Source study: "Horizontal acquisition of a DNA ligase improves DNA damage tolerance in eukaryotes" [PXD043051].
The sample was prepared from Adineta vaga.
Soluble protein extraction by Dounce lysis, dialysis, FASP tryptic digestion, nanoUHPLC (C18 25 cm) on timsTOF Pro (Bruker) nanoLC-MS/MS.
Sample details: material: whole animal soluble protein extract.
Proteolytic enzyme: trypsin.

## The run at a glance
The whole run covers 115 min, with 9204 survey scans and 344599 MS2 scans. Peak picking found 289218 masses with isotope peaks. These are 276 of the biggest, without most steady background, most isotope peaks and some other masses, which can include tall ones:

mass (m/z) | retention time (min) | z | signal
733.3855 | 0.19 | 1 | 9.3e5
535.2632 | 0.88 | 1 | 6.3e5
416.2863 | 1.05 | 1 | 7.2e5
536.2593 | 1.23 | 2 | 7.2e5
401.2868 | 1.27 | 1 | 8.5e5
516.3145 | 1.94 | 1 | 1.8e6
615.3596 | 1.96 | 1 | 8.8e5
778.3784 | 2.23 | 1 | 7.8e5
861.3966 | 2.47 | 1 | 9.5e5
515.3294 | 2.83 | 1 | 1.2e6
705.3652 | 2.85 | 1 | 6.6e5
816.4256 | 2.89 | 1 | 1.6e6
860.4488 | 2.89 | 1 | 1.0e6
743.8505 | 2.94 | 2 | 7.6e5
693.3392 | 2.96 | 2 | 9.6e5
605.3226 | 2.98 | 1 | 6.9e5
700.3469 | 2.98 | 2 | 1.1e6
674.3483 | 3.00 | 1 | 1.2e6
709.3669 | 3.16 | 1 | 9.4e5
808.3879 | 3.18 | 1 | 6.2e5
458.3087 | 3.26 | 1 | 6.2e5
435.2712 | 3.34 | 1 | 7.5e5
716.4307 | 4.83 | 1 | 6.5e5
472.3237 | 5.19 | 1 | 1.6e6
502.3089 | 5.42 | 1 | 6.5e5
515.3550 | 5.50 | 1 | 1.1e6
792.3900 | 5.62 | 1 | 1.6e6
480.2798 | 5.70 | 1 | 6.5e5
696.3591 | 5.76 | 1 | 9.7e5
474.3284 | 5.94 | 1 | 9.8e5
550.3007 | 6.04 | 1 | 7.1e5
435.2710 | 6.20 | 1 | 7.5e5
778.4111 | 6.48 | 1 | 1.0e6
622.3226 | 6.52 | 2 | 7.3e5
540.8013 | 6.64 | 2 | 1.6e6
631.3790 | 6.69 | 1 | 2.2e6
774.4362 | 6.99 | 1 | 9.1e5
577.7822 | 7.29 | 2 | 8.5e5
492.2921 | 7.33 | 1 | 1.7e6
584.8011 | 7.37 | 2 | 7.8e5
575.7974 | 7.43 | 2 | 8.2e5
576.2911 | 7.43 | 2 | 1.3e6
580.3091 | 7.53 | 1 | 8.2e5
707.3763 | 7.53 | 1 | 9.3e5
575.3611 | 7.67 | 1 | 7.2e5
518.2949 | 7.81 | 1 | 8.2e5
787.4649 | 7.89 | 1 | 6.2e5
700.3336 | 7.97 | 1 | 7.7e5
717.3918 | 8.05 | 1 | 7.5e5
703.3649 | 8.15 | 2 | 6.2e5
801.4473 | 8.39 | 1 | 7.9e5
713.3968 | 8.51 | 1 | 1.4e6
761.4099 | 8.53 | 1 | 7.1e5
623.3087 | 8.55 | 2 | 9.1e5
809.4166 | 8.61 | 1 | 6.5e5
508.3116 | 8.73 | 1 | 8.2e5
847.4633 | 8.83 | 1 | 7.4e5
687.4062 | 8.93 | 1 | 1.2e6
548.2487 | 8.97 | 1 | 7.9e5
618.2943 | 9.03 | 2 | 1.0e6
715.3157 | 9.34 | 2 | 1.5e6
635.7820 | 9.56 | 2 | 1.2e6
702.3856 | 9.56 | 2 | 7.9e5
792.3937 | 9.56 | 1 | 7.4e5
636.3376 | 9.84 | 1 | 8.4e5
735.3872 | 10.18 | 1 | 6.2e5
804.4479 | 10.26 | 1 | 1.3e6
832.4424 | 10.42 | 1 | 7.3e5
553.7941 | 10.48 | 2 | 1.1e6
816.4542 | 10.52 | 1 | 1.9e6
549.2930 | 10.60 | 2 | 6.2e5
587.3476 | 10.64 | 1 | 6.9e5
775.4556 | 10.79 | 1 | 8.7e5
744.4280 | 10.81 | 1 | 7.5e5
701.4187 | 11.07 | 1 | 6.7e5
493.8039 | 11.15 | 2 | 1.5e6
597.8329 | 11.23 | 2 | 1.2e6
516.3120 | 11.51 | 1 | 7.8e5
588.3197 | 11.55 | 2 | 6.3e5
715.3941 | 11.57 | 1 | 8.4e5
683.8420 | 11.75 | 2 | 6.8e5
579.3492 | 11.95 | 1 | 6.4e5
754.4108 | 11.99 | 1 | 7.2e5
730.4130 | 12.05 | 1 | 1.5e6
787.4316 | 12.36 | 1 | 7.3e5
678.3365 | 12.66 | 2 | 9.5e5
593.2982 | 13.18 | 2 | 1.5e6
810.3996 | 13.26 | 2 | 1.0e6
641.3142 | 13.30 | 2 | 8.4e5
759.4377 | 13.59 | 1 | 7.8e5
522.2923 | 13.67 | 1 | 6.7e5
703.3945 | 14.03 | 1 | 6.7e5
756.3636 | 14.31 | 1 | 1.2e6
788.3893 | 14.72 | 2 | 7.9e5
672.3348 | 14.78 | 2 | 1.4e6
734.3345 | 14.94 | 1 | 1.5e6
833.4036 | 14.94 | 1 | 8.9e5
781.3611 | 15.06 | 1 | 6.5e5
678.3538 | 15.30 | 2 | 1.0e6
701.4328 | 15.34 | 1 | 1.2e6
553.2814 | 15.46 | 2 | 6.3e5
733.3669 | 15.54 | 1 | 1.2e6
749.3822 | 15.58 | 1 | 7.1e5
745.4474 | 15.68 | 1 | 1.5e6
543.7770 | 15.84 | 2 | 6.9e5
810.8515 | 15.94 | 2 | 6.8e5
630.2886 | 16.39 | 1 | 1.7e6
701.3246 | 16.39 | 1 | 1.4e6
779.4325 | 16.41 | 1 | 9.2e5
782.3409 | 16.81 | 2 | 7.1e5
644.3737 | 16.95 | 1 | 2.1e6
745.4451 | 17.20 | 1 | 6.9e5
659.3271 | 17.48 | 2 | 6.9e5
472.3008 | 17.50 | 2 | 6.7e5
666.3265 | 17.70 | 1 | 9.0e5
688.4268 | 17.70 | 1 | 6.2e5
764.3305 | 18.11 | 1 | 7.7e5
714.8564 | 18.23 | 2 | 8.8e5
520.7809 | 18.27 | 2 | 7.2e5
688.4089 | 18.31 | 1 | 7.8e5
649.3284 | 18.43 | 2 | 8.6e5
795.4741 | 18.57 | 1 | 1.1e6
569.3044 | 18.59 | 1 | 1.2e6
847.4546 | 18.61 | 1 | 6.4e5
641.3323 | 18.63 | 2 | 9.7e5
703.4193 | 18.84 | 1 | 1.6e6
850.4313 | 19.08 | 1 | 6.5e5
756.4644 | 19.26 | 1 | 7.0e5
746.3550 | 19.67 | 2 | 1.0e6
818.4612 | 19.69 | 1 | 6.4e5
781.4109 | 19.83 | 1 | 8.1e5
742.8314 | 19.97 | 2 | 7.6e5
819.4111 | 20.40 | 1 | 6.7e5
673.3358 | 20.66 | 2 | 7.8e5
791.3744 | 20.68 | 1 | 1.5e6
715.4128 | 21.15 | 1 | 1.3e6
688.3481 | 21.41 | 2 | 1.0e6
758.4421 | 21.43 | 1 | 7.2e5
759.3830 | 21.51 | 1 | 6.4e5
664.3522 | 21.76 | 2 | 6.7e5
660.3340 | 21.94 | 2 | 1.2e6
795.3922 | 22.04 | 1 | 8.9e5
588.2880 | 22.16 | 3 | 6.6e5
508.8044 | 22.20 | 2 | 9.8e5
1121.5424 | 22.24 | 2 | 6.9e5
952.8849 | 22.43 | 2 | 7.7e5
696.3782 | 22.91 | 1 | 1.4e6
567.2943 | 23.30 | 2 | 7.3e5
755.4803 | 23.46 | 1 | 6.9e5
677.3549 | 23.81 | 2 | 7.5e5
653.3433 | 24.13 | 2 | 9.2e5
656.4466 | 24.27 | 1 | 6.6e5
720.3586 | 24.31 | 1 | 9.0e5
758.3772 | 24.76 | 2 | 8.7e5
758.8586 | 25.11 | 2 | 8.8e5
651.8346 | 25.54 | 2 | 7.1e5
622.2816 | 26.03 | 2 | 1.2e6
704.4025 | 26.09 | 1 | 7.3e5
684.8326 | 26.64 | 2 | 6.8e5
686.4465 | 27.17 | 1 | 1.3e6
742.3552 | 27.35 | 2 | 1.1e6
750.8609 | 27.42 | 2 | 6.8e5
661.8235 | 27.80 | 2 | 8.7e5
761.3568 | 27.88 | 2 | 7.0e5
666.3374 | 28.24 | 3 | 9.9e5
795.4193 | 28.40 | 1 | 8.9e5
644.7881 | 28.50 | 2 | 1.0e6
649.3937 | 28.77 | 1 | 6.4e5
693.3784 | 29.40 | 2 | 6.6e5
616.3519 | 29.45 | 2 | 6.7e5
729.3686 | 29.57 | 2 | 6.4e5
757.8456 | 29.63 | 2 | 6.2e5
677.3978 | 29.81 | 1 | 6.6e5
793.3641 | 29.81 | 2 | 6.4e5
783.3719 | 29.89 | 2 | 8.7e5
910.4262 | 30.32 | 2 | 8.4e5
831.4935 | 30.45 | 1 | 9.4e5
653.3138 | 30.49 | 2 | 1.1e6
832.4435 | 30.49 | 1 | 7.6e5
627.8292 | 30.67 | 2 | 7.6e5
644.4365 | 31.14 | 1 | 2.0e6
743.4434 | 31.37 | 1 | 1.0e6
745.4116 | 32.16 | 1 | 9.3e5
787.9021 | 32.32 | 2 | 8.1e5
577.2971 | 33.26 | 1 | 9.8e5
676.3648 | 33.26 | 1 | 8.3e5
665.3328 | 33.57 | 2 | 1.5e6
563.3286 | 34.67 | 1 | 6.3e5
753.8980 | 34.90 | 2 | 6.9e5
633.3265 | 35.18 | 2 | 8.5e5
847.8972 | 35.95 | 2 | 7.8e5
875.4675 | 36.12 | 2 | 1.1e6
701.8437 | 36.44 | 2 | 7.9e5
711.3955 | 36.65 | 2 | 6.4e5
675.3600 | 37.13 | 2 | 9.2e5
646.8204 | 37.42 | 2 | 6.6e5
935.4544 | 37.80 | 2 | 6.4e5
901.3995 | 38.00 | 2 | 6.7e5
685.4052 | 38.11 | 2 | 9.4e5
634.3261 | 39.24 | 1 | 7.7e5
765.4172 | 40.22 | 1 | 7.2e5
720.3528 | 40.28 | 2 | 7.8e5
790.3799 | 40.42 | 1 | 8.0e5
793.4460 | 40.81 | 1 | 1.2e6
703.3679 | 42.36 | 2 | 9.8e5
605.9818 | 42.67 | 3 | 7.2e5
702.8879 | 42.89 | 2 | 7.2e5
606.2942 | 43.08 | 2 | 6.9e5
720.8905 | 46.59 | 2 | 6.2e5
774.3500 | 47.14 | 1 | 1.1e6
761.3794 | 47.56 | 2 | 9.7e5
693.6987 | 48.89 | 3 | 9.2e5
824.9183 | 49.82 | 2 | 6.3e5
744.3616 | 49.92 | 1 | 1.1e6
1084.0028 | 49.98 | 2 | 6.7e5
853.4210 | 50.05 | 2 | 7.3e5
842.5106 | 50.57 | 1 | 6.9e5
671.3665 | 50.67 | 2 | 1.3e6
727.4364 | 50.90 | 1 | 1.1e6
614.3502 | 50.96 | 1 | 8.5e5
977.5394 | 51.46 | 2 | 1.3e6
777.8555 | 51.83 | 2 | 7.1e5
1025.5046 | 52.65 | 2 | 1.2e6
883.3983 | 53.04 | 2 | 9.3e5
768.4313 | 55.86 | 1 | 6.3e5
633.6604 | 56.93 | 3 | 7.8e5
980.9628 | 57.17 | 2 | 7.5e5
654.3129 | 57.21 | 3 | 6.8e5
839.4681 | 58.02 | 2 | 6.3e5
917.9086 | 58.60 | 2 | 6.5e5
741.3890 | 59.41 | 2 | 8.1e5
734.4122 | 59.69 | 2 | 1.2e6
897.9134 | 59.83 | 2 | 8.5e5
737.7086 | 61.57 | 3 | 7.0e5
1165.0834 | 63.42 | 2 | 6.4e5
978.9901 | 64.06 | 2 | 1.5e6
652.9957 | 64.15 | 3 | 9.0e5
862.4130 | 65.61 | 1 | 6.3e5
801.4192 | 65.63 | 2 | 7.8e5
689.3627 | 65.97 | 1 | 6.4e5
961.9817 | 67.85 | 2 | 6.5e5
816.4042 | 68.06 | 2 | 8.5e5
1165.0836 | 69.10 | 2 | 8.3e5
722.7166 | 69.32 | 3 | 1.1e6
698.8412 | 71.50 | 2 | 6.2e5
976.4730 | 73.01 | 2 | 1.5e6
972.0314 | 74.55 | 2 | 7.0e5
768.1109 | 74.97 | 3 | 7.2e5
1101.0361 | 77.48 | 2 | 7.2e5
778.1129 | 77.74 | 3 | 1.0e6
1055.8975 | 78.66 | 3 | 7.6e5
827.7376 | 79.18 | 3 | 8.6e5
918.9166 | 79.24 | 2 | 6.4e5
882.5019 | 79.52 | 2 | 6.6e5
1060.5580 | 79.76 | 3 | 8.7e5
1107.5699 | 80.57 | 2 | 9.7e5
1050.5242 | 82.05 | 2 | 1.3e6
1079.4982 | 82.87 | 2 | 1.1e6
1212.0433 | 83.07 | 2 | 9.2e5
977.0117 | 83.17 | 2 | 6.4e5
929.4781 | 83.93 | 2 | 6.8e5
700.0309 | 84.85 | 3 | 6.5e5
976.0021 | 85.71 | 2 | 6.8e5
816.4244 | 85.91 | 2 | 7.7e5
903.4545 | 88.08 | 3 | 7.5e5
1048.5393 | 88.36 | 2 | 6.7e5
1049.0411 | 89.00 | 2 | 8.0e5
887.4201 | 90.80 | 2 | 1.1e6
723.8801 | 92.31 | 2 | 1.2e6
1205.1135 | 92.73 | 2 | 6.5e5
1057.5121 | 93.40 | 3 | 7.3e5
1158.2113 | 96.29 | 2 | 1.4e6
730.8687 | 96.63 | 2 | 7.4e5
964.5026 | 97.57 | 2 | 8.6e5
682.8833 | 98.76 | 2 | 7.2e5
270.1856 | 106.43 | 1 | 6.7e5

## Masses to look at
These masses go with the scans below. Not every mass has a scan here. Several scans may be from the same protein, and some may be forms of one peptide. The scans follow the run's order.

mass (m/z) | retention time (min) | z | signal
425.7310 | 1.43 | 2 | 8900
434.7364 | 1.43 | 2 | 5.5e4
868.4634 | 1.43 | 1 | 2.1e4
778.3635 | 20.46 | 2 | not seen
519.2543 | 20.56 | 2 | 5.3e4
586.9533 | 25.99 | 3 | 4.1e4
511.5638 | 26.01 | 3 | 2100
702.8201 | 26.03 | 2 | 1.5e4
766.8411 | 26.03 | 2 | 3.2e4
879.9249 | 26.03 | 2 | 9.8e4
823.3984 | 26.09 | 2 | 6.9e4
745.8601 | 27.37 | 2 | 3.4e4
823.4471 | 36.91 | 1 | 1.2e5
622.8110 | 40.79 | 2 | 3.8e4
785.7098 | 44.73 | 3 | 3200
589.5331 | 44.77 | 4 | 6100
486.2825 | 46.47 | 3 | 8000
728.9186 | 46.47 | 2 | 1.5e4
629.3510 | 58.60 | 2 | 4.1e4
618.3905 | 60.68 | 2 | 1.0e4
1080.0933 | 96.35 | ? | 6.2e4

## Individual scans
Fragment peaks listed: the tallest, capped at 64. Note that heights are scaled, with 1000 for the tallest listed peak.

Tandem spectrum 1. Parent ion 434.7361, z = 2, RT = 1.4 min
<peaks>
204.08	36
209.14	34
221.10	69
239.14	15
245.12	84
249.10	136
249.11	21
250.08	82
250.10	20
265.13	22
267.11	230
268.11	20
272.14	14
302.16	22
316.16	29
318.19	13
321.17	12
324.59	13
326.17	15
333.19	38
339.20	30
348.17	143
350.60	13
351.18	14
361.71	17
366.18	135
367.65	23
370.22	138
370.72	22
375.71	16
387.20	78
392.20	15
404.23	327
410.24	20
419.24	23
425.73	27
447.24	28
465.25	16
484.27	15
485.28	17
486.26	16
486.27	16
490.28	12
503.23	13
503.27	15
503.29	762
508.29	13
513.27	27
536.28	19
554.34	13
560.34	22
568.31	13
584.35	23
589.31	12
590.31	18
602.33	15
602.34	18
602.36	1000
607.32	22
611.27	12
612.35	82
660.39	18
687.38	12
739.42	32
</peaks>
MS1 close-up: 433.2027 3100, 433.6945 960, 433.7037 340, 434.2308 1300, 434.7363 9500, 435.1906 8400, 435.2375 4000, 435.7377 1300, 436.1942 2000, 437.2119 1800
Peak assignments:
245.12 → y2-NH3
249.10 → b2-H2O
267.11 → b2
316.16 → y3-NH3
333.19 → y3
348.17 → b3-H2O
366.18 → b3
370.22 → y7++
387.20 → y4-NH3
404.23 → y4
425.73 → p-H2O++
447.24 → b4-H2O
465.25 → b4
485.28 → y5-H2O
486.27 → y5-NH3
503.29 → y5
508.29 → a5
536.28 → b5
584.35 → y6-H2O
589.31 → b6-H2O
602.36 → y6
607.32 → b6
739.42 → y7
Sequences that fit:
- EHVVAASR | almost certain, 99%
Source protein: Eukaryotic translation initiation factor 3 subunit C (BJG266_LOCUS44057, A0A815UQH6, Adineta steineri)

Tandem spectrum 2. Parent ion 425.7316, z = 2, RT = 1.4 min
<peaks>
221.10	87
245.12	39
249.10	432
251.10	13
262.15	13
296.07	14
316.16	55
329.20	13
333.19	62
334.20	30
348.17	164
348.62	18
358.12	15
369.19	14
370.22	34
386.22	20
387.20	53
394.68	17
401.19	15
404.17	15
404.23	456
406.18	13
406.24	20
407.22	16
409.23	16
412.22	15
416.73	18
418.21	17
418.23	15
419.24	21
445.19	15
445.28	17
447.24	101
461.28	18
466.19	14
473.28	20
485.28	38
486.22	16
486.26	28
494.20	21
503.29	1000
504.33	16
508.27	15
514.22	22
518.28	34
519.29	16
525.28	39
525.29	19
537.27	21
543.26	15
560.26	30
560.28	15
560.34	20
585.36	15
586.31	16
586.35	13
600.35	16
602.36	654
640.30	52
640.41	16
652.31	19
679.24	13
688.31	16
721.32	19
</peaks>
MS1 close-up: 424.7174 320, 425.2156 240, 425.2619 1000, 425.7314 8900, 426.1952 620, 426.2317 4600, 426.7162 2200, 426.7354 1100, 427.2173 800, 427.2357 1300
Compared with scan 1, this peptide measures about 18.01 Da lighter. Shared peaks include that scan's y3, y4, y5, y6 and y7++. Shifted by that mass: that scan's b2 to 249.10, b3 to 348.17, b4 to 447.24, b5 to 518.28.
Peak assignments:
221.10 → a2
245.12 → y2-NH3
249.10 → b2
262.15 → y2
316.16 → y3-NH3
333.19 → y3
348.17 → b3
370.22 → y7++
386.22 → y4-H2O
387.20 → y4-NH3
404.23 → y4
416.73 → p-H2O++
419.24 → a4
447.24 → b4
485.28 → y5-H2O
486.26 → y5-NH3
503.29 → y5
518.28 → b5
602.36 → y6
Sequences that fit:
- [Glu->pyro-Glu]-EHVVAASR | highly likely, 90%
Source protein: Eukaryotic translation initiation factor 3 subunit C (BJG266_LOCUS44057, A0A815UQH6, Adineta steineri)

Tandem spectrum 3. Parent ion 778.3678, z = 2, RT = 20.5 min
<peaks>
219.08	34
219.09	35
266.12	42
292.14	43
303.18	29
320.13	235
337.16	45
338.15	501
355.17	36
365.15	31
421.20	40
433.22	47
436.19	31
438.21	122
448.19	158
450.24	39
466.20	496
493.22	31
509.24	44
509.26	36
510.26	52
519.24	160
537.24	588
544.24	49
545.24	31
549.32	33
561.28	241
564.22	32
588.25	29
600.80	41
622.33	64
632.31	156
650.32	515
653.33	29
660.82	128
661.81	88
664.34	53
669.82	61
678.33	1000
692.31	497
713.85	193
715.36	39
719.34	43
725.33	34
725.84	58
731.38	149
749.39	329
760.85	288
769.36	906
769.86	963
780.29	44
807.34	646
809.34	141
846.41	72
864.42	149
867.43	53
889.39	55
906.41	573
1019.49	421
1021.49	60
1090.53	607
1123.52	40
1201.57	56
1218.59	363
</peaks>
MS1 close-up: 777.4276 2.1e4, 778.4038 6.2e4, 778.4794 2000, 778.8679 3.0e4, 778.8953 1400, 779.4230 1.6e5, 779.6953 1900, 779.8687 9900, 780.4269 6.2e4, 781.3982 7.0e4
Peak assignments:
320.13 → b3-H2O
337.16 → internal AHQ
338.15 → b3
433.22 → y4
438.21 → a4
448.19 → b4-H2O
450.24 → internal HQAL
466.20 → b4
510.26 → y9++
519.24 → b5-H2O
537.24 → b5
544.24 → y5-NH3
561.28 → y5
600.80 → y11-H2O++
622.33 → a6
632.31 → b6-H2O
650.32 → b6
669.82 → y12-NH3++
678.33 → y12++
692.31 → y6
713.85 → y13++
731.38 → b7-H2O
749.39 → b7
769.36 → p-H2O++
769.86 → p-NH3++
807.34 → y7
846.41 → b8-H2O
864.42 → b8
889.39 → y8-NH3
906.41 → y8
1019.49 → y9
1090.53 → y10
1123.52 → b10
1201.57 → y11-NH3
1218.59 → y11
Sequences that fit:
- EAHQALVDMQSGNR | almost certain, 99%
Source protein: Eukaryotic translation initiation factor 3 subunit C (BJG266_LOCUS44057, A0A815UQH6, Adineta steineri)

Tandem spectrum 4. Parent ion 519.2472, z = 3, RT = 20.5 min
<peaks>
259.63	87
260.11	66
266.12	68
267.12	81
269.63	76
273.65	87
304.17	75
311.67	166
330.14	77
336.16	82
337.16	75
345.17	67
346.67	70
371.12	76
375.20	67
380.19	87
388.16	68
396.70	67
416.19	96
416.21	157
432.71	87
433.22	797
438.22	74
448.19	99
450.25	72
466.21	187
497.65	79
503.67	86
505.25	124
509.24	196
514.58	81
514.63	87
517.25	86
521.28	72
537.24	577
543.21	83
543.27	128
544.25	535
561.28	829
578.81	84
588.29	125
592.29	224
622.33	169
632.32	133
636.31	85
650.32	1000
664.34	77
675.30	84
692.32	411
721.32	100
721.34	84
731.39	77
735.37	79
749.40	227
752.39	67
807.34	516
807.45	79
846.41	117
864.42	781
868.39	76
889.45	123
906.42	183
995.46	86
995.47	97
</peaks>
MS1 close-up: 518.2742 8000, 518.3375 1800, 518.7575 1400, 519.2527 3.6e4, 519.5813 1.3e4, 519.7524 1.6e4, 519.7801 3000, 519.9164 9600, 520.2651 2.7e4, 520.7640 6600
Same neutral mass as scan 3, in a different charge state and at about the same time. Shared peaks include that scan's b6, b7, b8, y4, y5, y6, y7 and y8.
Peak assignments:
260.11 → internal MQ
337.16 → internal AHQ
346.67 → y6++
375.20 → b7++
416.19 → y4-NH3
432.71 → b8++
433.22 → y4
448.19 → b4-H2O
450.25 → internal HQAL
466.21 → b4
509.24 → a5
537.24 → b5
543.27 → y5-H2O
544.25 → y5-NH3
561.28 → y5
622.33 → a6
632.32 → b6-H2O
650.32 → b6
675.30 → y6-NH3
692.32 → y6
731.39 → b7-H2O
749.40 → b7
807.34 → y7
846.41 → b8-H2O
864.42 → b8
906.42 → y8
995.46 → b9
Sequences that fit:
- EAHQALVDMQSGNR | almost certain, 99%
Source protein: Eukaryotic translation initiation factor 3 subunit C (BJG266_LOCUS44057, A0A815UQH6, Adineta steineri)
Probably mixed in: HLEHATFESGMAAR, charge 3, m/z 519.58; its peaks: b3 380.19, y5 505.25, b4 517.25, b5 588.29, y6 592.29

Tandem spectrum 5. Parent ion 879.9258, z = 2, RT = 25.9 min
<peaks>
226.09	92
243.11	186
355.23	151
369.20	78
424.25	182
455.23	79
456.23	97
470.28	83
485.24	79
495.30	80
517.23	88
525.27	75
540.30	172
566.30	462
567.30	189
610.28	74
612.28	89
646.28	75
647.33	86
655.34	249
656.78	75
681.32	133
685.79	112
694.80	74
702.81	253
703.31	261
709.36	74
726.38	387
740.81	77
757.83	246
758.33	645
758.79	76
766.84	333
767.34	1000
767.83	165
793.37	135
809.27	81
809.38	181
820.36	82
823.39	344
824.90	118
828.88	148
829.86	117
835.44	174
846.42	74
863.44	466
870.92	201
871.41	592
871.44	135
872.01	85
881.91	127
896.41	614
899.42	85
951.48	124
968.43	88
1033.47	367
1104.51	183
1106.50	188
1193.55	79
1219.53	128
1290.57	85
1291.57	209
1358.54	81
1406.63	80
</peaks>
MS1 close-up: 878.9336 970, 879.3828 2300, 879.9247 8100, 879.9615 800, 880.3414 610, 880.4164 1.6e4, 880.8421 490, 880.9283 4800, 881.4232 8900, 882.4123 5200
Peak assignments:
243.11 → internal QN
355.23 → b3
517.23 → y8++
540.30 → b5
566.30 → y4
610.28 → y10++
655.34 → b6
681.32 → y5
702.81 → y12++
703.31 → y12++ 13C
709.36 → b7-NH3
726.38 → b7
757.83 → y13-H2O++
758.33 → y13-NH3++
766.84 → y13++
809.38 → y6
823.39 → y14++
835.44 → a8
846.42 → b8-NH3
863.44 → b8
870.92 → p-H2O++
871.41 → p-NH3++
896.41 → y7
1033.47 → y8
1104.51 → y9
1193.55 → b11
1219.53 → y10
1290.57 → y11
Sequences that fit:
- ILQNADAHSQDYVER | almost certain, 99%
Source protein: Eukaryotic translation initiation factor 3 subunit C (BJG266_LOCUS44057, A0A815UQH6, Adineta steineri)

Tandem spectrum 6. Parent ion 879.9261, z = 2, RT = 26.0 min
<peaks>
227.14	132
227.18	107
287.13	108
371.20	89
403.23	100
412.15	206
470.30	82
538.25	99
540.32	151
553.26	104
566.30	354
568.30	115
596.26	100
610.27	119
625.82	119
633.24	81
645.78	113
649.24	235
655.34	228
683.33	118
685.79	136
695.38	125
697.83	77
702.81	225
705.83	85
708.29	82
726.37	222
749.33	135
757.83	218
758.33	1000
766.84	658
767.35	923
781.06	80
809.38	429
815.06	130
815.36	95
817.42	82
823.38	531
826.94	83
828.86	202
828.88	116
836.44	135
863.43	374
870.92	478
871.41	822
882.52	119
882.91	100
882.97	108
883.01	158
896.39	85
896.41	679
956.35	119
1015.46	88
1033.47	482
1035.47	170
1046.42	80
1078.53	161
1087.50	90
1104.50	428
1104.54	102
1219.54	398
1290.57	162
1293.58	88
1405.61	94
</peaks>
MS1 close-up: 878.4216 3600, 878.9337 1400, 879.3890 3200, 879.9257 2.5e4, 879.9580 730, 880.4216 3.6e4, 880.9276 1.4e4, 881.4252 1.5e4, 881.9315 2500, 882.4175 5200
Same precursor as scan 5 and at about the same time. The peaks in common include scan 5's y8, y9, y10, y10++, y11, y12++, y13++ and y14++.
Peak assignments:
227.18 → b2
287.13 → y2-NH3
403.23 → y3
540.32 → b5
566.30 → y4
610.27 → y10++
645.78 → y11++
655.34 → b6
702.81 → y12++
726.37 → b7
757.83 → y13-H2O++
758.33 → y13-NH3++
766.84 → y13++
809.38 → y6
823.38 → y14++
863.43 → b8
870.92 → p-H2O++
871.41 → p-NH3++
896.41 → y7
1015.46 → y8-H2O
1033.47 → y8
1078.53 → b10
1104.50 → y9
1219.54 → y10
1290.57 → y11
Sequences that fit:
- ILQNADAHSQDYVER | almost certain, 99%
Source protein: Eukaryotic translation initiation factor 3 subunit C (BJG266_LOCUS44057, A0A815UQH6, Adineta steineri)

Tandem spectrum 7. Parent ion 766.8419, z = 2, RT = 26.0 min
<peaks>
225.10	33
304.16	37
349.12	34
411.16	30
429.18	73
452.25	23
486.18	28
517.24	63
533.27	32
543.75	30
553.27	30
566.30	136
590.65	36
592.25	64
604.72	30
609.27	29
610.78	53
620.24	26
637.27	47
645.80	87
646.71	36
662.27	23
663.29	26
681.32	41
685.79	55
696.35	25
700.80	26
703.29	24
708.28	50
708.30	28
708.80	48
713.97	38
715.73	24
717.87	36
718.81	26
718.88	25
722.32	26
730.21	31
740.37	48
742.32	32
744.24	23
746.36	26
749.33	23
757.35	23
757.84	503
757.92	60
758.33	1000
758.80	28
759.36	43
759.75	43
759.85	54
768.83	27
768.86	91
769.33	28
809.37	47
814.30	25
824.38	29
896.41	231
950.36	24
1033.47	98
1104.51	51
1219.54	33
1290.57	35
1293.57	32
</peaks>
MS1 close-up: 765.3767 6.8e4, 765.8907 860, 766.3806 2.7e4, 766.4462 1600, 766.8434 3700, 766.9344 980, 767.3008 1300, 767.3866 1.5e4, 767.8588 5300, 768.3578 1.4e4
Relative to scan 5, the neutral mass is about 226.17 Da lighter. The two peak together, so the shorter may have broken off the longer in the ion source. The peaks in common include scan 5's y5, y6, y7, y8, y8++, y9, y10 and y11. Moved by the same mass: that scan's b6 to 429.18 (b4 here), b8 to 637.27 (b6 here).
Peak assignments:
225.10 → b2-H2O
304.16 → y2
411.16 → b4-H2O
429.18 → b4
517.24 → y8++
543.75 → y9-H2O++
566.30 → y4
609.27 → a6
620.24 → b6-NH3
637.27 → b6
645.80 → y11++
681.32 → y5
757.84 → p-H2O++
758.33 → p-NH3++
809.37 → y6
896.41 → y7
950.36 → b9-NH3
1033.47 → y8
1104.51 → y9
1219.54 → y10
1290.57 → y11
Sequences that fit:
- QNADAHSQDYVER | almost certain, 99%
Source protein: Eukaryotic translation initiation factor 3 subunit C (BJG266_LOCUS44057, A0A815UQH6, Adineta steineri)

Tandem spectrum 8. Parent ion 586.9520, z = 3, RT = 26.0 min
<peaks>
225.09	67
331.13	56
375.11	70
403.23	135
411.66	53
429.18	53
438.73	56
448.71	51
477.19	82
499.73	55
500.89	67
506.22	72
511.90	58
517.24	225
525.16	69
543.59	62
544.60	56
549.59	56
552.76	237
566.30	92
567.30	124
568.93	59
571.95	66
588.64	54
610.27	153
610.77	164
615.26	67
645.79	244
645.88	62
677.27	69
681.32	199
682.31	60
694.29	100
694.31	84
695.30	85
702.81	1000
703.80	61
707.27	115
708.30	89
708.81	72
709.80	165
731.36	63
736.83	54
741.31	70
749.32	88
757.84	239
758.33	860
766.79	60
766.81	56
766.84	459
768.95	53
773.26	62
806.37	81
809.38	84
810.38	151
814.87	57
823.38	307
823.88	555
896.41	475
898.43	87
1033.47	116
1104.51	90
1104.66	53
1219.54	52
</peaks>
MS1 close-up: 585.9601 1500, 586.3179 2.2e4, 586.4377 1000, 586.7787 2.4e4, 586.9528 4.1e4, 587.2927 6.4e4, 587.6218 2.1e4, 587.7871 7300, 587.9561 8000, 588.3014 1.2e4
The same neutral mass as scan 5, at another charge and at about the same time. The peaks in common include scan 5's y8, y8++, y9, y10, y10++, y12++, y13++ and y14++.
Peak assignments:
331.13 → internal SQD
403.23 → y3
448.71 → y7++
506.22 → internal QDYV
517.24 → y8++
552.76 → y9++
566.30 → y4
610.27 → y10++
610.77 → y10++ 13C
645.79 → y11++
681.32 → y5
694.31 → y12-NH3++
702.81 → y12++
757.84 → y13-H2O++
758.33 → y13-NH3++
766.84 → y13++
809.38 → y6
814.87 → y14-NH3++
823.38 → y14++
823.88 → y14++ 13C
896.41 → y7
1033.47 → y8
1104.51 → y9
1219.54 → y10
Sequences that fit:
- ILQNADAHSQDYVER | almost certain, 99%
Source protein: Eukaryotic translation initiation factor 3 subunit C (BJG266_LOCUS44057, A0A815UQH6, Adineta steineri)

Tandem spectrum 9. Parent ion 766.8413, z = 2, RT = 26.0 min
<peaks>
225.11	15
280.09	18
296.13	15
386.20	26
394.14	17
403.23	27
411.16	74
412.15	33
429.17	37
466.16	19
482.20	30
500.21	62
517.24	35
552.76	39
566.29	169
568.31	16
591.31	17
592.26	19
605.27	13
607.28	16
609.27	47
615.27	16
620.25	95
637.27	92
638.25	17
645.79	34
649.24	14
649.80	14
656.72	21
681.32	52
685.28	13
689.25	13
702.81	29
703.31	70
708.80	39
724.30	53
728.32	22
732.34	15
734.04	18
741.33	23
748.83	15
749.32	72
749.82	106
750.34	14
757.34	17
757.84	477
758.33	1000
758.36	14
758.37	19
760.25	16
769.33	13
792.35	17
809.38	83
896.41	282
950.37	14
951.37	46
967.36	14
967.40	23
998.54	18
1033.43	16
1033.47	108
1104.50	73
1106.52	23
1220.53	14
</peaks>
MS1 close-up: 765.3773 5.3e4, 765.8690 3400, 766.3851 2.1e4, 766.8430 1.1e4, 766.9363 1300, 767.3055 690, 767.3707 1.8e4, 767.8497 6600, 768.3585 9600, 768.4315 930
Same precursor as scan 7 and at about the same time. The peaks in common include scan 7's y4, y5, y6, y7, y8, y8++, y9 and y11++.
Peak assignments:
296.13 → b3-H2O
386.20 → y3-NH3
403.23 → y3
411.16 → b4-H2O
412.15 → b4-NH3
429.17 → b4
482.20 → b5-H2O
500.21 → b5
517.24 → y8++
552.76 → y9++
566.29 → y4
609.27 → a6
615.27 → b11++
620.25 → b6-NH3
637.27 → b6
645.79 → y11++
681.32 → y5
702.81 → y12++
724.30 → b7
757.84 → p-H2O++
758.33 → p-NH3++
792.35 → y6-NH3
809.38 → y6
896.41 → y7
950.37 → b9-NH3
967.40 → b9
1033.47 → y8
1104.50 → y9
Sequences that fit:
- QNADAHSQDYVER | almost certain, 99%
Source protein: Eukaryotic translation initiation factor 3 subunit C (BJG266_LOCUS44057, A0A815UQH6, Adineta steineri)

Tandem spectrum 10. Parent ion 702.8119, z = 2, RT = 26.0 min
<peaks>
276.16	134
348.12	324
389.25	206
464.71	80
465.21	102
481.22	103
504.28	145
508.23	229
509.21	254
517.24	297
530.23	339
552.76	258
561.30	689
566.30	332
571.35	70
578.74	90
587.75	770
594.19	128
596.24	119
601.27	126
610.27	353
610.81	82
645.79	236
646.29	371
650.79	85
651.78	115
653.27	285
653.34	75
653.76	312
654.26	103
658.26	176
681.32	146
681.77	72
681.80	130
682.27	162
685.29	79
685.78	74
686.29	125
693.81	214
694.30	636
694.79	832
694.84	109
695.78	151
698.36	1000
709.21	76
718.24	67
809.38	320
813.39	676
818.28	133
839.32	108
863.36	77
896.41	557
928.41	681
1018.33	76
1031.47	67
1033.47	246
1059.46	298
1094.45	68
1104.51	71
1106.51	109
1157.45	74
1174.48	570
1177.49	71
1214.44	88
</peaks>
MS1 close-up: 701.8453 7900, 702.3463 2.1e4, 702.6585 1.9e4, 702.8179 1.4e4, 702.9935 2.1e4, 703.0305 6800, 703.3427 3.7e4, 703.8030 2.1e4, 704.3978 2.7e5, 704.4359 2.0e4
Against scan 9, the neutral mass is about 128.06 Da lighter. The two peak together, so the shorter may have broken off the longer in the ion source. The peaks in common include scan 9's y5, y6, y7, y8, y8++, y9, y9++ and y11++. Moved by the same mass: scan 9's b6 to 509.21 (b5 here), b7 to 596.24 (b6 here), b9 to 839.32 (b8 here).
Peak assignments:
481.22 → a5
508.23 → y8-H2O++
509.21 → b5
517.24 → y8++
552.76 → y9++
566.30 → y4
596.24 → b6
601.27 → y10-H2O++
610.27 → y10++
645.79 → y11++
646.29 → y11++ 13C
681.32 → y5
693.81 → p-H2O++
694.30 → p-NH3++
809.38 → y6
839.32 → b8
896.41 → y7
1033.47 → y8
1104.51 → y9
Sequences that fit:
- NADAHSQDYVER | almost certain, 99%
Source protein: Eukaryotic translation initiation factor 3 subunit C (BJG266_LOCUS44057, A0A815UQH6, Adineta steineri)

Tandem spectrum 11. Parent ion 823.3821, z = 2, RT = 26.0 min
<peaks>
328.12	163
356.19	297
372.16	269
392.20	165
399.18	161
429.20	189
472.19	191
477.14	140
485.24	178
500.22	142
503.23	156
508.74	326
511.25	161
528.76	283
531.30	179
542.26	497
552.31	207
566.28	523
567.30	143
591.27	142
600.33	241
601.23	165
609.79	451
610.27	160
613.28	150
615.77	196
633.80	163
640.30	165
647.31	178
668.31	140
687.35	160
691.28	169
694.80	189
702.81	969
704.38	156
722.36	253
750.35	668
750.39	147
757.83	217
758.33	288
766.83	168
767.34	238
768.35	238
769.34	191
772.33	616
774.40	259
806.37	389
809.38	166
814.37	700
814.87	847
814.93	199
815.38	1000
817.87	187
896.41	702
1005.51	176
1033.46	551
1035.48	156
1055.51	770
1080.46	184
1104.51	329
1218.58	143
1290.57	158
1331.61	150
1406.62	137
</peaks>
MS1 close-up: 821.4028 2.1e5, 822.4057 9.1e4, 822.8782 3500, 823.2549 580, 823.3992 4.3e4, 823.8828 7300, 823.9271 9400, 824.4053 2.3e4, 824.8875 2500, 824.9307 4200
Compared with scan 7, the neutral mass is about 113.08 Da heavier. Shared peaks include that scan's y4, y6, y7, y8, y9 and y11. Moved by the same mass: scan 7's b4 to 542.26 (b5 here), b6 to 750.35 (b7 here).
Peak assignments:
356.19 → b3
542.26 → b5
566.28 → y4
610.27 → y10++
613.28 → b6
702.81 → y12++
722.36 → a7
750.35 → b7
757.83 → y13-H2O++
758.33 → y13-NH3++
766.83 → y13++
809.38 → y6
814.37 → p-H2O++
814.87 → p-NH3++
815.38 → p-NH3++ 13C
896.41 → y7
1033.46 → y8
1080.46 → b10
1104.51 → y9
1290.57 → y11
Sequences that fit:
- LQNADAHSQDYVER | almost certain, 99%
Source protein: Eukaryotic translation initiation factor 3 subunit C (BJG266_LOCUS44057, A0A815UQH6, Adineta steineri)

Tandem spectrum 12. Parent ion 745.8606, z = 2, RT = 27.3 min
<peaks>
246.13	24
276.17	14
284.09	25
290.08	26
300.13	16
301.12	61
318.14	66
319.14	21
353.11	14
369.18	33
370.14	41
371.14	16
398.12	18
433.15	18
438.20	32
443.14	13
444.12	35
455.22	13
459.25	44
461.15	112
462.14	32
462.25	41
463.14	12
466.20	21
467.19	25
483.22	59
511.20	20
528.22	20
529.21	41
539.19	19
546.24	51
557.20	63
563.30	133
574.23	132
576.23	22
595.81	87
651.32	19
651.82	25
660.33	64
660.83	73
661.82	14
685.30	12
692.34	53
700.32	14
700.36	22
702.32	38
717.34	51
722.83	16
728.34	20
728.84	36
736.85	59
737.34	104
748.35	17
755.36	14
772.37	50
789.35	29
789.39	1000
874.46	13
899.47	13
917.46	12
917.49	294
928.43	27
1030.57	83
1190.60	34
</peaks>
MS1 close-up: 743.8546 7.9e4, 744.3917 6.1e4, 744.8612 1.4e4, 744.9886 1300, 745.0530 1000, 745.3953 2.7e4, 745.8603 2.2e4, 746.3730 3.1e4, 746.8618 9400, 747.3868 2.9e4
Peak assignments: no ion series assigned
Sequences that fit: no peptide assigned

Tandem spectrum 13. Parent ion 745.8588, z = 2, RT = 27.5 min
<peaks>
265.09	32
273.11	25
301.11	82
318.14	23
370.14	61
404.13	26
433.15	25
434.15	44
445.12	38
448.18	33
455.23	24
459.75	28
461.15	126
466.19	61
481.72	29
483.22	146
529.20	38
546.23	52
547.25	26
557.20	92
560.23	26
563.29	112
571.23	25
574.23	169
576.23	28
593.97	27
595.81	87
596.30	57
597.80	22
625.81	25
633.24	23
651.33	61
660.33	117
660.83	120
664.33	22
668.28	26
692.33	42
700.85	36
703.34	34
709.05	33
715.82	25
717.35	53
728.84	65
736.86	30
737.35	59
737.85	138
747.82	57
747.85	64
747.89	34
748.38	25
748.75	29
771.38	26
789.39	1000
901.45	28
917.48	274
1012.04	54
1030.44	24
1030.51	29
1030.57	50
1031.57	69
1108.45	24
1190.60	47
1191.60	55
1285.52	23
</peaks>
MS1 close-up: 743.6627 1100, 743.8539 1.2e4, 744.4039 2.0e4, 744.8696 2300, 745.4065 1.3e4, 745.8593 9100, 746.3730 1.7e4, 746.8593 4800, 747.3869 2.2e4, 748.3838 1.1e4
Peak assignments: no ion series assigned
Sequences that fit: no peptide assigned

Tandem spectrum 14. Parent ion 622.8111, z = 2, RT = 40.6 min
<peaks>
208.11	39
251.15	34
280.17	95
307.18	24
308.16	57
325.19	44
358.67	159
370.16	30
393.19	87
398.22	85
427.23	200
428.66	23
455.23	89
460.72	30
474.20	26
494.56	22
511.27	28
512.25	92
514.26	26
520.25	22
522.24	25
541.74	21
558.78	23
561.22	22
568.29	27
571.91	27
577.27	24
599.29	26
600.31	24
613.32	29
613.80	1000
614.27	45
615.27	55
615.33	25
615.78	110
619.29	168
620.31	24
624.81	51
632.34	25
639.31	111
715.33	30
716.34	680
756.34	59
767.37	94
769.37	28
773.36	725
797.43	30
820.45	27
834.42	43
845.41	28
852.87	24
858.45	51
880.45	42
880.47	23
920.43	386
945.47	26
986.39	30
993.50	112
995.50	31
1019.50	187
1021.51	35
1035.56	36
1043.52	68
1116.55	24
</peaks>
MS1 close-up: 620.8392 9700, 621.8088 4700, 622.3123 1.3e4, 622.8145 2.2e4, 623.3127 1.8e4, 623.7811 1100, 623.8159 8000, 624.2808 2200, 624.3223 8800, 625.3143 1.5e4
Peak assignments:
208.11 → b2-H2O
307.18 → b3-H2O
308.16 → b3-NH3
325.19 → b3
358.67 → y6++
393.19 → y3
455.23 → b4-NH3
460.72 → y8++
511.27 → b5-H2O
512.25 → b5-NH3
522.24 → y4
558.78 → y10++
613.80 → p-H2O++
619.29 → y5
716.34 → y6
756.34 → y7-NH3
773.36 → y7
834.42 → b8-H2O
920.43 → y8
1019.50 → y9
1116.55 → y10
Sequences that fit:
- QPVFGPPESMR | almost certain, 99%
Source protein: Eukaryotic translation initiation factor 3 subunit C (BJG266_LOCUS44057, A0A815UQH6, Adineta steineri)

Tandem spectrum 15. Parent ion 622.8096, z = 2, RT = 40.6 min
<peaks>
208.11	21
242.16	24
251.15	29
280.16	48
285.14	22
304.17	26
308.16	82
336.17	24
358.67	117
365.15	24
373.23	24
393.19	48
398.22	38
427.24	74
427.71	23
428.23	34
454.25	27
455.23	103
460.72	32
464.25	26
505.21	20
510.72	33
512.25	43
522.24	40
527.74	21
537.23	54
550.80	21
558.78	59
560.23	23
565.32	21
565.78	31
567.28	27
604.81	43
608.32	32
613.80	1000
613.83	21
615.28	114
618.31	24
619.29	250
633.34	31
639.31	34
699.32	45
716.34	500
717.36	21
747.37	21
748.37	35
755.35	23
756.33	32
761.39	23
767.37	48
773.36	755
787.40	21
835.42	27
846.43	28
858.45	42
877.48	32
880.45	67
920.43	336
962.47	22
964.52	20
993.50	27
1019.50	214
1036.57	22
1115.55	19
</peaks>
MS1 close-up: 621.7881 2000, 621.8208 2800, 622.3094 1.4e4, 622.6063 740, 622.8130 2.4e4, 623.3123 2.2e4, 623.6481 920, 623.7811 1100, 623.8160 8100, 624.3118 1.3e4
Same precursor as scan 14 and at about the same time. Shared peaks include that scan's y5, y6, y6++, y7, y8, y8++, y9 and y10++.
Peak assignments:
208.11 → b2-H2O
304.17 → internal VFG
308.16 → b3-NH3
358.67 → y6++
393.19 → y3
454.25 → b4-H2O
455.23 → b4-NH3
460.72 → y8++
505.21 → y4-NH3
512.25 → b5-NH3
522.24 → y4
558.78 → y10++
608.32 → b6-H2O
613.80 → p-H2O++
619.29 → y5
699.32 → y6-NH3
716.34 → y6
755.35 → y7-H2O
756.33 → y7-NH3
773.36 → y7
920.43 → y8
1019.50 → y9
Sequences that fit:
- QPVFGPPESMR | almost certain, 99%
Source protein: Eukaryotic translation initiation factor 3 subunit C (BJG266_LOCUS44057, A0A815UQH6, Adineta steineri)

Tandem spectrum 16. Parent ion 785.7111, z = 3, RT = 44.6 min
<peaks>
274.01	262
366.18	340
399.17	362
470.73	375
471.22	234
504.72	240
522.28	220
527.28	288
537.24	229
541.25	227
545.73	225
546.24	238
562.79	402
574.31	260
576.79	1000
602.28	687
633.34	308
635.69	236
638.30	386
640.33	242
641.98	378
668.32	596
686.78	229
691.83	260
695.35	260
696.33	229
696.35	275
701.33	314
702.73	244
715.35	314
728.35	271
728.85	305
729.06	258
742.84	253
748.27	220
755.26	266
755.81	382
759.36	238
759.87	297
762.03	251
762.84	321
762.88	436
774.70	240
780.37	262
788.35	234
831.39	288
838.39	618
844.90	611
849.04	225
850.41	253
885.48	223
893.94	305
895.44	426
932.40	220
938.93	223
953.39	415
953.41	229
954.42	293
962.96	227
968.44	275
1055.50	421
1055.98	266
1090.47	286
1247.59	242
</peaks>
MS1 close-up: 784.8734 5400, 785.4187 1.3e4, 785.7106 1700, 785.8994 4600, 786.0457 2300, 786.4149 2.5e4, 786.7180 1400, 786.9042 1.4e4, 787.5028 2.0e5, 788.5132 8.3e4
Peak assignments:
366.18 → internal LHD
545.73 → y8++
576.79 → b10++
602.28 → y9++
633.34 → b11++
640.33 → a6
668.32 → b6
701.33 → y5
759.36 → b13++
759.87 → b13++ 13C
762.03 → y18+++
762.88 → y12++
831.39 → b7
838.39 → y6
893.94 → y14++
953.41 → y7
968.44 → b8
1055.50 → b17++
1090.47 → y8
Sequences that fit:
- ASLC[Carbamidomethyl]HVYHLALHDHYYEAR | almost certain, 99%
Source protein: Eukaryotic translation initiation factor 3 subunit C (BJG266_LOCUS44057, A0A815UQH6, Adineta steineri)

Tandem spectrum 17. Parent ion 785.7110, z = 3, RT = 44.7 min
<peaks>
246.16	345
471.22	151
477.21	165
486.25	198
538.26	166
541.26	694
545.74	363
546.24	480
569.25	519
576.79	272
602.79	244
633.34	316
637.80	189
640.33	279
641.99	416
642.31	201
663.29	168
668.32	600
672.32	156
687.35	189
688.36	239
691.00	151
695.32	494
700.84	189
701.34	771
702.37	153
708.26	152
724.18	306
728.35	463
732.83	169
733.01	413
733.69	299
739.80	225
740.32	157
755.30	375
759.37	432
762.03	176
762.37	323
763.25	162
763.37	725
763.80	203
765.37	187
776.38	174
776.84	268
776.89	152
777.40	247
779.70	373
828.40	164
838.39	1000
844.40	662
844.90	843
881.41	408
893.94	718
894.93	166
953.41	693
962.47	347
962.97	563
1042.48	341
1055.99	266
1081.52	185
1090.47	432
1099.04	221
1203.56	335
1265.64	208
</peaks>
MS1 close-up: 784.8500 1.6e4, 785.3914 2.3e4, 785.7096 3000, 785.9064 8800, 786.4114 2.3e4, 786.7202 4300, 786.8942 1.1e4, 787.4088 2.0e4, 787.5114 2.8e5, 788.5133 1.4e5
Same precursor as scan 16 and at about the same time. The peaks in common include that scan's b13++, y5, y6, y7, y8, y8++, y14++ and y18+++.
Peak assignments:
246.16 → y2
477.21 → y7++
538.26 → y4
541.26 → b9++
545.74 → y8++
546.24 → y8++ 13C
569.25 → b5
576.79 → b10++
633.34 → b11++
637.80 → y10++
640.33 → a6
668.32 → b6
695.32 → y16+++
701.34 → y5
733.01 → y17+++
759.37 → b13++
762.03 → y18+++
762.37 → y18+++ 13C
779.70 → p-H2O+++
838.39 → y6
844.40 → y13++
844.90 → y13++ 13C
893.94 → y14++
953.41 → y7
962.47 → y15++
962.97 → y15++ 13C
1042.48 → y16++
1081.52 → b9
1090.47 → y8
1099.04 → y17++
1203.56 → y9
1265.64 → b11
Sequences that fit:
- ASLC[Carbamidomethyl]HVYHLALHDHYYEAR | almost certain, 99%
Source protein: Eukaryotic translation initiation factor 3 subunit C (BJG266_LOCUS44057, A0A815UQH6, Adineta steineri)

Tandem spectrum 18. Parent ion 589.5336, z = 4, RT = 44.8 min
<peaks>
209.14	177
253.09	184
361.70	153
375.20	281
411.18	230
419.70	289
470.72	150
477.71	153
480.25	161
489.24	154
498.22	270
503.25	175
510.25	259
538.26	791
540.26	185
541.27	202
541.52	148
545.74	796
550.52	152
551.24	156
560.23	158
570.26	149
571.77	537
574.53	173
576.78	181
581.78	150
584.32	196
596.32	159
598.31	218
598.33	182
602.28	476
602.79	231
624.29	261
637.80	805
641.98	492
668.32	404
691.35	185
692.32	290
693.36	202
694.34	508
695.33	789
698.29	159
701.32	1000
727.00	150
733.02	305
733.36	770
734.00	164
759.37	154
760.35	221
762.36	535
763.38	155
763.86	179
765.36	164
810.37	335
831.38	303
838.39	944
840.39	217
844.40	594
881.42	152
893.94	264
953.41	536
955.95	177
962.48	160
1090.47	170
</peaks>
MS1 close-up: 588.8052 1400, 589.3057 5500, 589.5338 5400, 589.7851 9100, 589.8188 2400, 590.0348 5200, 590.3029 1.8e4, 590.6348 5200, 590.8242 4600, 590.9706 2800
Same neutral mass as scan 17, in a different charge state and at about the same time. The peaks in common include that scan's y8, y8++, y10++, y13++, y14++, y15++, y16+++ and y17+++.
Peak assignments:
253.09 → internal HD
375.20 → y3
411.18 → y6-NH3++
419.70 → y6++
498.22 → internal SLC[Carbamidomethyl]H
510.25 → internal LC[Carbamidomethyl]HV
538.26 → y4
541.27 → b9++
545.74 → y8++
551.24 → b5-H2O
560.23 → internal C[Carbamidomethyl]HVY
571.77 → y18++++
576.78 → b10++
602.28 → y9++
637.80 → y10++
641.98 → y15+++
668.32 → b6
694.34 → y11++
695.33 → y16+++
701.32 → y5
733.02 → y17+++
733.36 → y17+++ 13C
759.37 → b13++
831.38 → b7
838.39 → y6
844.40 → y13++
893.94 → y14++
953.41 → y7
962.48 → y15++
1090.47 → y8
Sequences that fit:
- ASLC[Carbamidomethyl]HVYHLALHDHYYEAR | almost certain, 99%
Source protein: Eukaryotic translation initiation factor 3 subunit C (BJG266_LOCUS44057, A0A815UQH6, Adineta steineri)

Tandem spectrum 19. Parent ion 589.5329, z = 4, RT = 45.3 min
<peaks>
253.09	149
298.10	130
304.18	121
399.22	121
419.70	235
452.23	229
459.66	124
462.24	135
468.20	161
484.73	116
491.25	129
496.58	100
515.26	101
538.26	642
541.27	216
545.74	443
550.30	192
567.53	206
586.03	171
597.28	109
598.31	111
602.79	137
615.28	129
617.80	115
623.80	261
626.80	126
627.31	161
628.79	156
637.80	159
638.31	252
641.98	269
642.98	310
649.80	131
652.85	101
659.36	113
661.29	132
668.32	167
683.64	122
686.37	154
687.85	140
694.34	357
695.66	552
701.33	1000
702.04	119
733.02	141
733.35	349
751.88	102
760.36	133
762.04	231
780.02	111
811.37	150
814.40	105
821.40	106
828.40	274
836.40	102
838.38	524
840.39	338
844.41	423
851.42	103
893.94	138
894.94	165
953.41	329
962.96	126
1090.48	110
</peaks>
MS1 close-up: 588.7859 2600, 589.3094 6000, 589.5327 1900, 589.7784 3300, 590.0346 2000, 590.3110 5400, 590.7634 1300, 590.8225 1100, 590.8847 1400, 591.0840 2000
The same precursor as scan 18. The peaks in common include scan 18's y8, y8++, y10++, y11++, y13++, y14++, y15+++ and y17+++.
Peak assignments:
253.09 → internal HD
298.10 → internal C[Carbamidomethyl]H
419.70 → y6++
468.20 → y7-H2O++
484.73 → b8++
538.26 → y4
541.27 → b9++
545.74 → y8++
628.79 → y10-H2O++
637.80 → y10++
641.98 → y15+++
668.32 → b6
694.34 → y11++
701.33 → y5
733.02 → y17+++
733.35 → y17+++ 13C
762.04 → y18+++
838.38 → y6
844.41 → y13++
893.94 → y14++
953.41 → y7
1090.48 → y8
Sequences that fit:
- ASLC[Carbamidomethyl]HVYHLALHDHYYEAR | almost certain, 99%
Source protein: Eukaryotic translation initiation factor 3 subunit C (BJG266_LOCUS44057, A0A815UQH6, Adineta steineri)

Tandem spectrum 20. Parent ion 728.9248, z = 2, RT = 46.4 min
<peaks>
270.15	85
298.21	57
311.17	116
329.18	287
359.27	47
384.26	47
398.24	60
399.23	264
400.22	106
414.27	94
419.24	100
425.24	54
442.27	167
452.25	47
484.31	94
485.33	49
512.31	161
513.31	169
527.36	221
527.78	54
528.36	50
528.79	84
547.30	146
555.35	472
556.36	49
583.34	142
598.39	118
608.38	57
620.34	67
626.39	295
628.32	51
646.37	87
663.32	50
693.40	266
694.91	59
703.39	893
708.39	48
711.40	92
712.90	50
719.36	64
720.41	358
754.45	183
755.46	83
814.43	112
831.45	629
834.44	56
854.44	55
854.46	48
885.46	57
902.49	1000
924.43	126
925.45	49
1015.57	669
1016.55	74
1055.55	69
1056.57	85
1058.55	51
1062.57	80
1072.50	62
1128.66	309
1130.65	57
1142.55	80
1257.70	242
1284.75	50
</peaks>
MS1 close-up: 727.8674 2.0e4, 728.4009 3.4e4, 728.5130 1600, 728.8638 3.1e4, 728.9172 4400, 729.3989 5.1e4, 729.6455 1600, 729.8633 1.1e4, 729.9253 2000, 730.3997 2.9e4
Peak assignments:
298.21 → internal LLA
311.17 → b3-H2O
329.18 → b3
419.24 → y3
425.24 → b4-NH3
442.27 → b4
547.30 → y4
555.35 → b5
598.39 → a6
608.38 → b6-H2O
626.39 → b6
646.37 → y5
693.40 → y12++
703.39 → y6
720.41 → p-NH3++
754.45 → b7
814.43 → y7-NH3
831.45 → y7
885.46 → y8-NH3
902.49 → y8
1015.57 → y9
1128.66 → y10
1257.70 → y11
Sequences that fit:
- AKELLAQGVQMIR | almost certain, 99%
Source protein: Eukaryotic translation initiation factor 3 subunit C (BJG266_LOCUS44057, A0A815UQH6, Adineta steineri)

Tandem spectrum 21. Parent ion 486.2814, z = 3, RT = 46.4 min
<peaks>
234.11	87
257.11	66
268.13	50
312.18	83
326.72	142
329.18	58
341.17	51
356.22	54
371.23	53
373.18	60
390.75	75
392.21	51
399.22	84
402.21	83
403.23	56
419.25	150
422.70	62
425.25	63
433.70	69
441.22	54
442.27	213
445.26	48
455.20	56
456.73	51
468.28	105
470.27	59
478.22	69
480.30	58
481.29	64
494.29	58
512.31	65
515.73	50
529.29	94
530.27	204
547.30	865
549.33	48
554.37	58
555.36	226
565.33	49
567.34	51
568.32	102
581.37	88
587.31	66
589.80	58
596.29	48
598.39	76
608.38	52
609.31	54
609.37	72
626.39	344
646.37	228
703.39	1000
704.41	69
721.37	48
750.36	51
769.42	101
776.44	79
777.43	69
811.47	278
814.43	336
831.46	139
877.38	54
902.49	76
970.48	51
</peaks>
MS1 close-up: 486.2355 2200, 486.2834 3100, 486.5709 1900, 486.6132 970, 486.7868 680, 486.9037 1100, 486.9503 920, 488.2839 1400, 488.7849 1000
Same neutral mass as scan 20, at another charge and at about the same time. Recurring here: scan 20's b5, b6, y3, y4, y5, y6, y7 and y8.
Peak assignments:
329.18 → b3
371.23 → internal KEL
419.25 → y3
442.27 → b4
529.29 → y4-H2O
530.27 → y4-NH3
547.30 → y4
555.36 → b5
598.39 → a6
608.38 → b6-H2O
609.37 → b6-NH3
626.39 → b6
646.37 → y5
703.39 → y6
811.47 → b8
814.43 → y7-NH3
831.46 → y7
902.49 → y8
Sequences that fit:
- AKELLAQGVQMIR | almost certain, 99%
Source protein: Eukaryotic translation initiation factor 3 subunit C (BJG266_LOCUS44057, A0A815UQH6, Adineta steineri)

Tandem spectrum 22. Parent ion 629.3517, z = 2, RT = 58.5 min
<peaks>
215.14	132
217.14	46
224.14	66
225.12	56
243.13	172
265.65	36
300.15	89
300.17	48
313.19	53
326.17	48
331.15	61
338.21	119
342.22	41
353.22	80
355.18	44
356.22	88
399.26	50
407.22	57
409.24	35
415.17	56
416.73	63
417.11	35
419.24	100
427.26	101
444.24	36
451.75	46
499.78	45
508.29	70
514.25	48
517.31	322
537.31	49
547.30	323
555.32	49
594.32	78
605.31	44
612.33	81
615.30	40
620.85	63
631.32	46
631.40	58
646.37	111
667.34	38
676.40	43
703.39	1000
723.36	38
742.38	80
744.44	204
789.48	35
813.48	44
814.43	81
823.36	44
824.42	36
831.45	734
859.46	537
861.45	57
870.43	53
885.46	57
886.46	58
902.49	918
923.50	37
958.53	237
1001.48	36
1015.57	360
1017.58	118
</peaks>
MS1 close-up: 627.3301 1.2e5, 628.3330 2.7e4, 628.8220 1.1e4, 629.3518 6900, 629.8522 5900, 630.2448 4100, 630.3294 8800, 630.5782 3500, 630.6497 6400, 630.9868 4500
Against scan 21, this peptide measures about 199.13 Da lighter. The peaks in common include that scan's y3, y4, y5, y6, y7 and y8. Moved by the same mass: that scan's b4 to 243.13 (b2 here), b5 to 356.22 (b3 here), b6 to 427.26 (b4 here), b8 to 612.33 (b6 here).
Peak assignments:
215.14 → a2
225.12 → b2-H2O
243.13 → b2
313.19 → internal LAQ
338.21 → b3-H2O
356.22 → b3
409.24 → b4-H2O
419.24 → y3
427.26 → b4
451.75 → y8++
499.78 → y9-NH3++
508.29 → y9++
537.31 → b5-H2O
547.30 → y4
555.32 → b5
594.32 → b6-H2O
612.33 → b6
620.85 → p-NH3++
646.37 → y5
703.39 → y6
814.43 → y7-NH3
831.45 → y7
885.46 → y8-NH3
886.46 → y8-NH3 13C
902.49 → y8
1015.57 → y9
Sequences that fit:
- ELLAQGVQMIR | almost certain, 99%
Source protein: Eukaryotic translation initiation factor 3 subunit C (BJG266_LOCUS44057, A0A815UQH6, Adineta steineri)

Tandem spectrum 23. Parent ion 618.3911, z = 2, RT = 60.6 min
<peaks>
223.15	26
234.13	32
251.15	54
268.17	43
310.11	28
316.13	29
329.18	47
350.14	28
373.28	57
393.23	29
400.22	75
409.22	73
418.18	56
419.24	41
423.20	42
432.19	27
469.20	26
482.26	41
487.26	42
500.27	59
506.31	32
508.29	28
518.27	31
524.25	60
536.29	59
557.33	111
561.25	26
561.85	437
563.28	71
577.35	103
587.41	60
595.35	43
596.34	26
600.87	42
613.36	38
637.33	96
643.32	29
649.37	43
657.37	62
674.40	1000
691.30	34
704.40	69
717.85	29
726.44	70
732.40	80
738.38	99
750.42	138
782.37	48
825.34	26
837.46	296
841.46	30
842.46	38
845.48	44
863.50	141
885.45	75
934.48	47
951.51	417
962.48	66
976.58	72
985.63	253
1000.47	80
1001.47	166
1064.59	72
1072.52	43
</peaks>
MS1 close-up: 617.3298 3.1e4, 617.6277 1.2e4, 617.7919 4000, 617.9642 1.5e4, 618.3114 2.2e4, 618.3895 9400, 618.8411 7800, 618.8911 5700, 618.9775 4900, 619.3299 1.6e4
Peak assignments:
251.15 → b2
373.28 → y3
423.20 → b4
508.29 → a5
536.29 → b5
561.85 → y10++
587.41 → y5
649.37 → b6
732.40 → b7-H2O
750.42 → b7
845.48 → b8-H2O
863.50 → b8
976.58 → b9
985.63 → y9
Sequences that fit:
- IHGDIITIIIK | about even, 50%
- IHGDIITIILK | about even, 50%
Source protein: Eukaryotic translation initiation factor 3 subunit C (BJG266_LOCUS44057, A0A815UQH6, Adineta steineri)

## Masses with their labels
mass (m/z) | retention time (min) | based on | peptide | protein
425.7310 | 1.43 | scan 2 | [Glu->pyro-Glu]-EHVVAASR | Eukaryotic translation initiation factor 3 subunit C (A0A815UQH6)
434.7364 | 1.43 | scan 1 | EHVVAASR | Eukaryotic translation initiation factor 3 subunit C (A0A815UQH6)
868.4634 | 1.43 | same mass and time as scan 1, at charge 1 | EHVVAASR | Eukaryotic translation initiation factor 3 subunit C (A0A815UQH6)
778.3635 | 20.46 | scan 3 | EAHQALVDMQSGNR | Eukaryotic translation initiation factor 3 subunit C (A0A815UQH6)
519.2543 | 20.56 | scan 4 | EAHQALVDMQSGNR | Eukaryotic translation initiation factor 3 subunit C (A0A815UQH6)
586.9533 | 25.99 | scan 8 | ILQNADAHSQDYVER | Eukaryotic translation initiation factor 3 subunit C (A0A815UQH6)
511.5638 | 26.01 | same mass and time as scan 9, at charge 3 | QNADAHSQDYVER | Eukaryotic translation initiation factor 3 subunit C (A0A815UQH6)
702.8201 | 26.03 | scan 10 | NADAHSQDYVER | Eukaryotic translation initiation factor 3 subunit C (A0A815UQH6)
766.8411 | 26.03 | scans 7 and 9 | QNADAHSQDYVER | Eukaryotic translation initiation factor 3 subunit C (A0A815UQH6)
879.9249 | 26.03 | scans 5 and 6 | ILQNADAHSQDYVER | Eukaryotic translation initiation factor 3 subunit C (A0A815UQH6)
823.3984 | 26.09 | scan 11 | LQNADAHSQDYVER | Eukaryotic translation initiation factor 3 subunit C (A0A815UQH6)
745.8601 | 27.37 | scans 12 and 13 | unknown | -
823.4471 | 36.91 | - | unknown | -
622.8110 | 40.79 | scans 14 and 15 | QPVFGPPESMR | Eukaryotic translation initiation factor 3 subunit C (A0A815UQH6)
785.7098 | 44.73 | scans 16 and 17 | ASLC[Carbamidomethyl]HVYHLALHDHYYEAR | Eukaryotic translation initiation factor 3 subunit C (A0A815UQH6)
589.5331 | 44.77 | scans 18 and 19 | ASLC[Carbamidomethyl]HVYHLALHDHYYEAR | Eukaryotic translation initiation factor 3 subunit C (A0A815UQH6)
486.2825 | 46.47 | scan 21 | AKELLAQGVQMIR | Eukaryotic translation initiation factor 3 subunit C (A0A815UQH6)
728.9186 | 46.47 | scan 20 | AKELLAQGVQMIR | Eukaryotic translation initiation factor 3 subunit C (A0A815UQH6)
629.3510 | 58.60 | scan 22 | ELLAQGVQMIR | Eukaryotic translation initiation factor 3 subunit C (A0A815UQH6)
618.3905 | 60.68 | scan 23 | IHGDIITIIIK (I or L uncertain) | Eukaryotic translation initiation factor 3 subunit C (A0A815UQH6)
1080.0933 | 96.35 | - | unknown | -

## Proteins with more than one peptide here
- Scans 1, 2, 3, 4, 5, 6, 7, 8, 9, 10, 11, 14, 15, 16, 17, 18, 19, 20, 21, 22 and 23: 11 peptides of Eukaryotic translation initiation factor 3 subunit C (BJG266_LOCUS44057, A0A815UQH6, Adineta steineri). These scans cover residues 430-440, 448-462, 554-572, 614-640 and 710-728 of its 918 residues.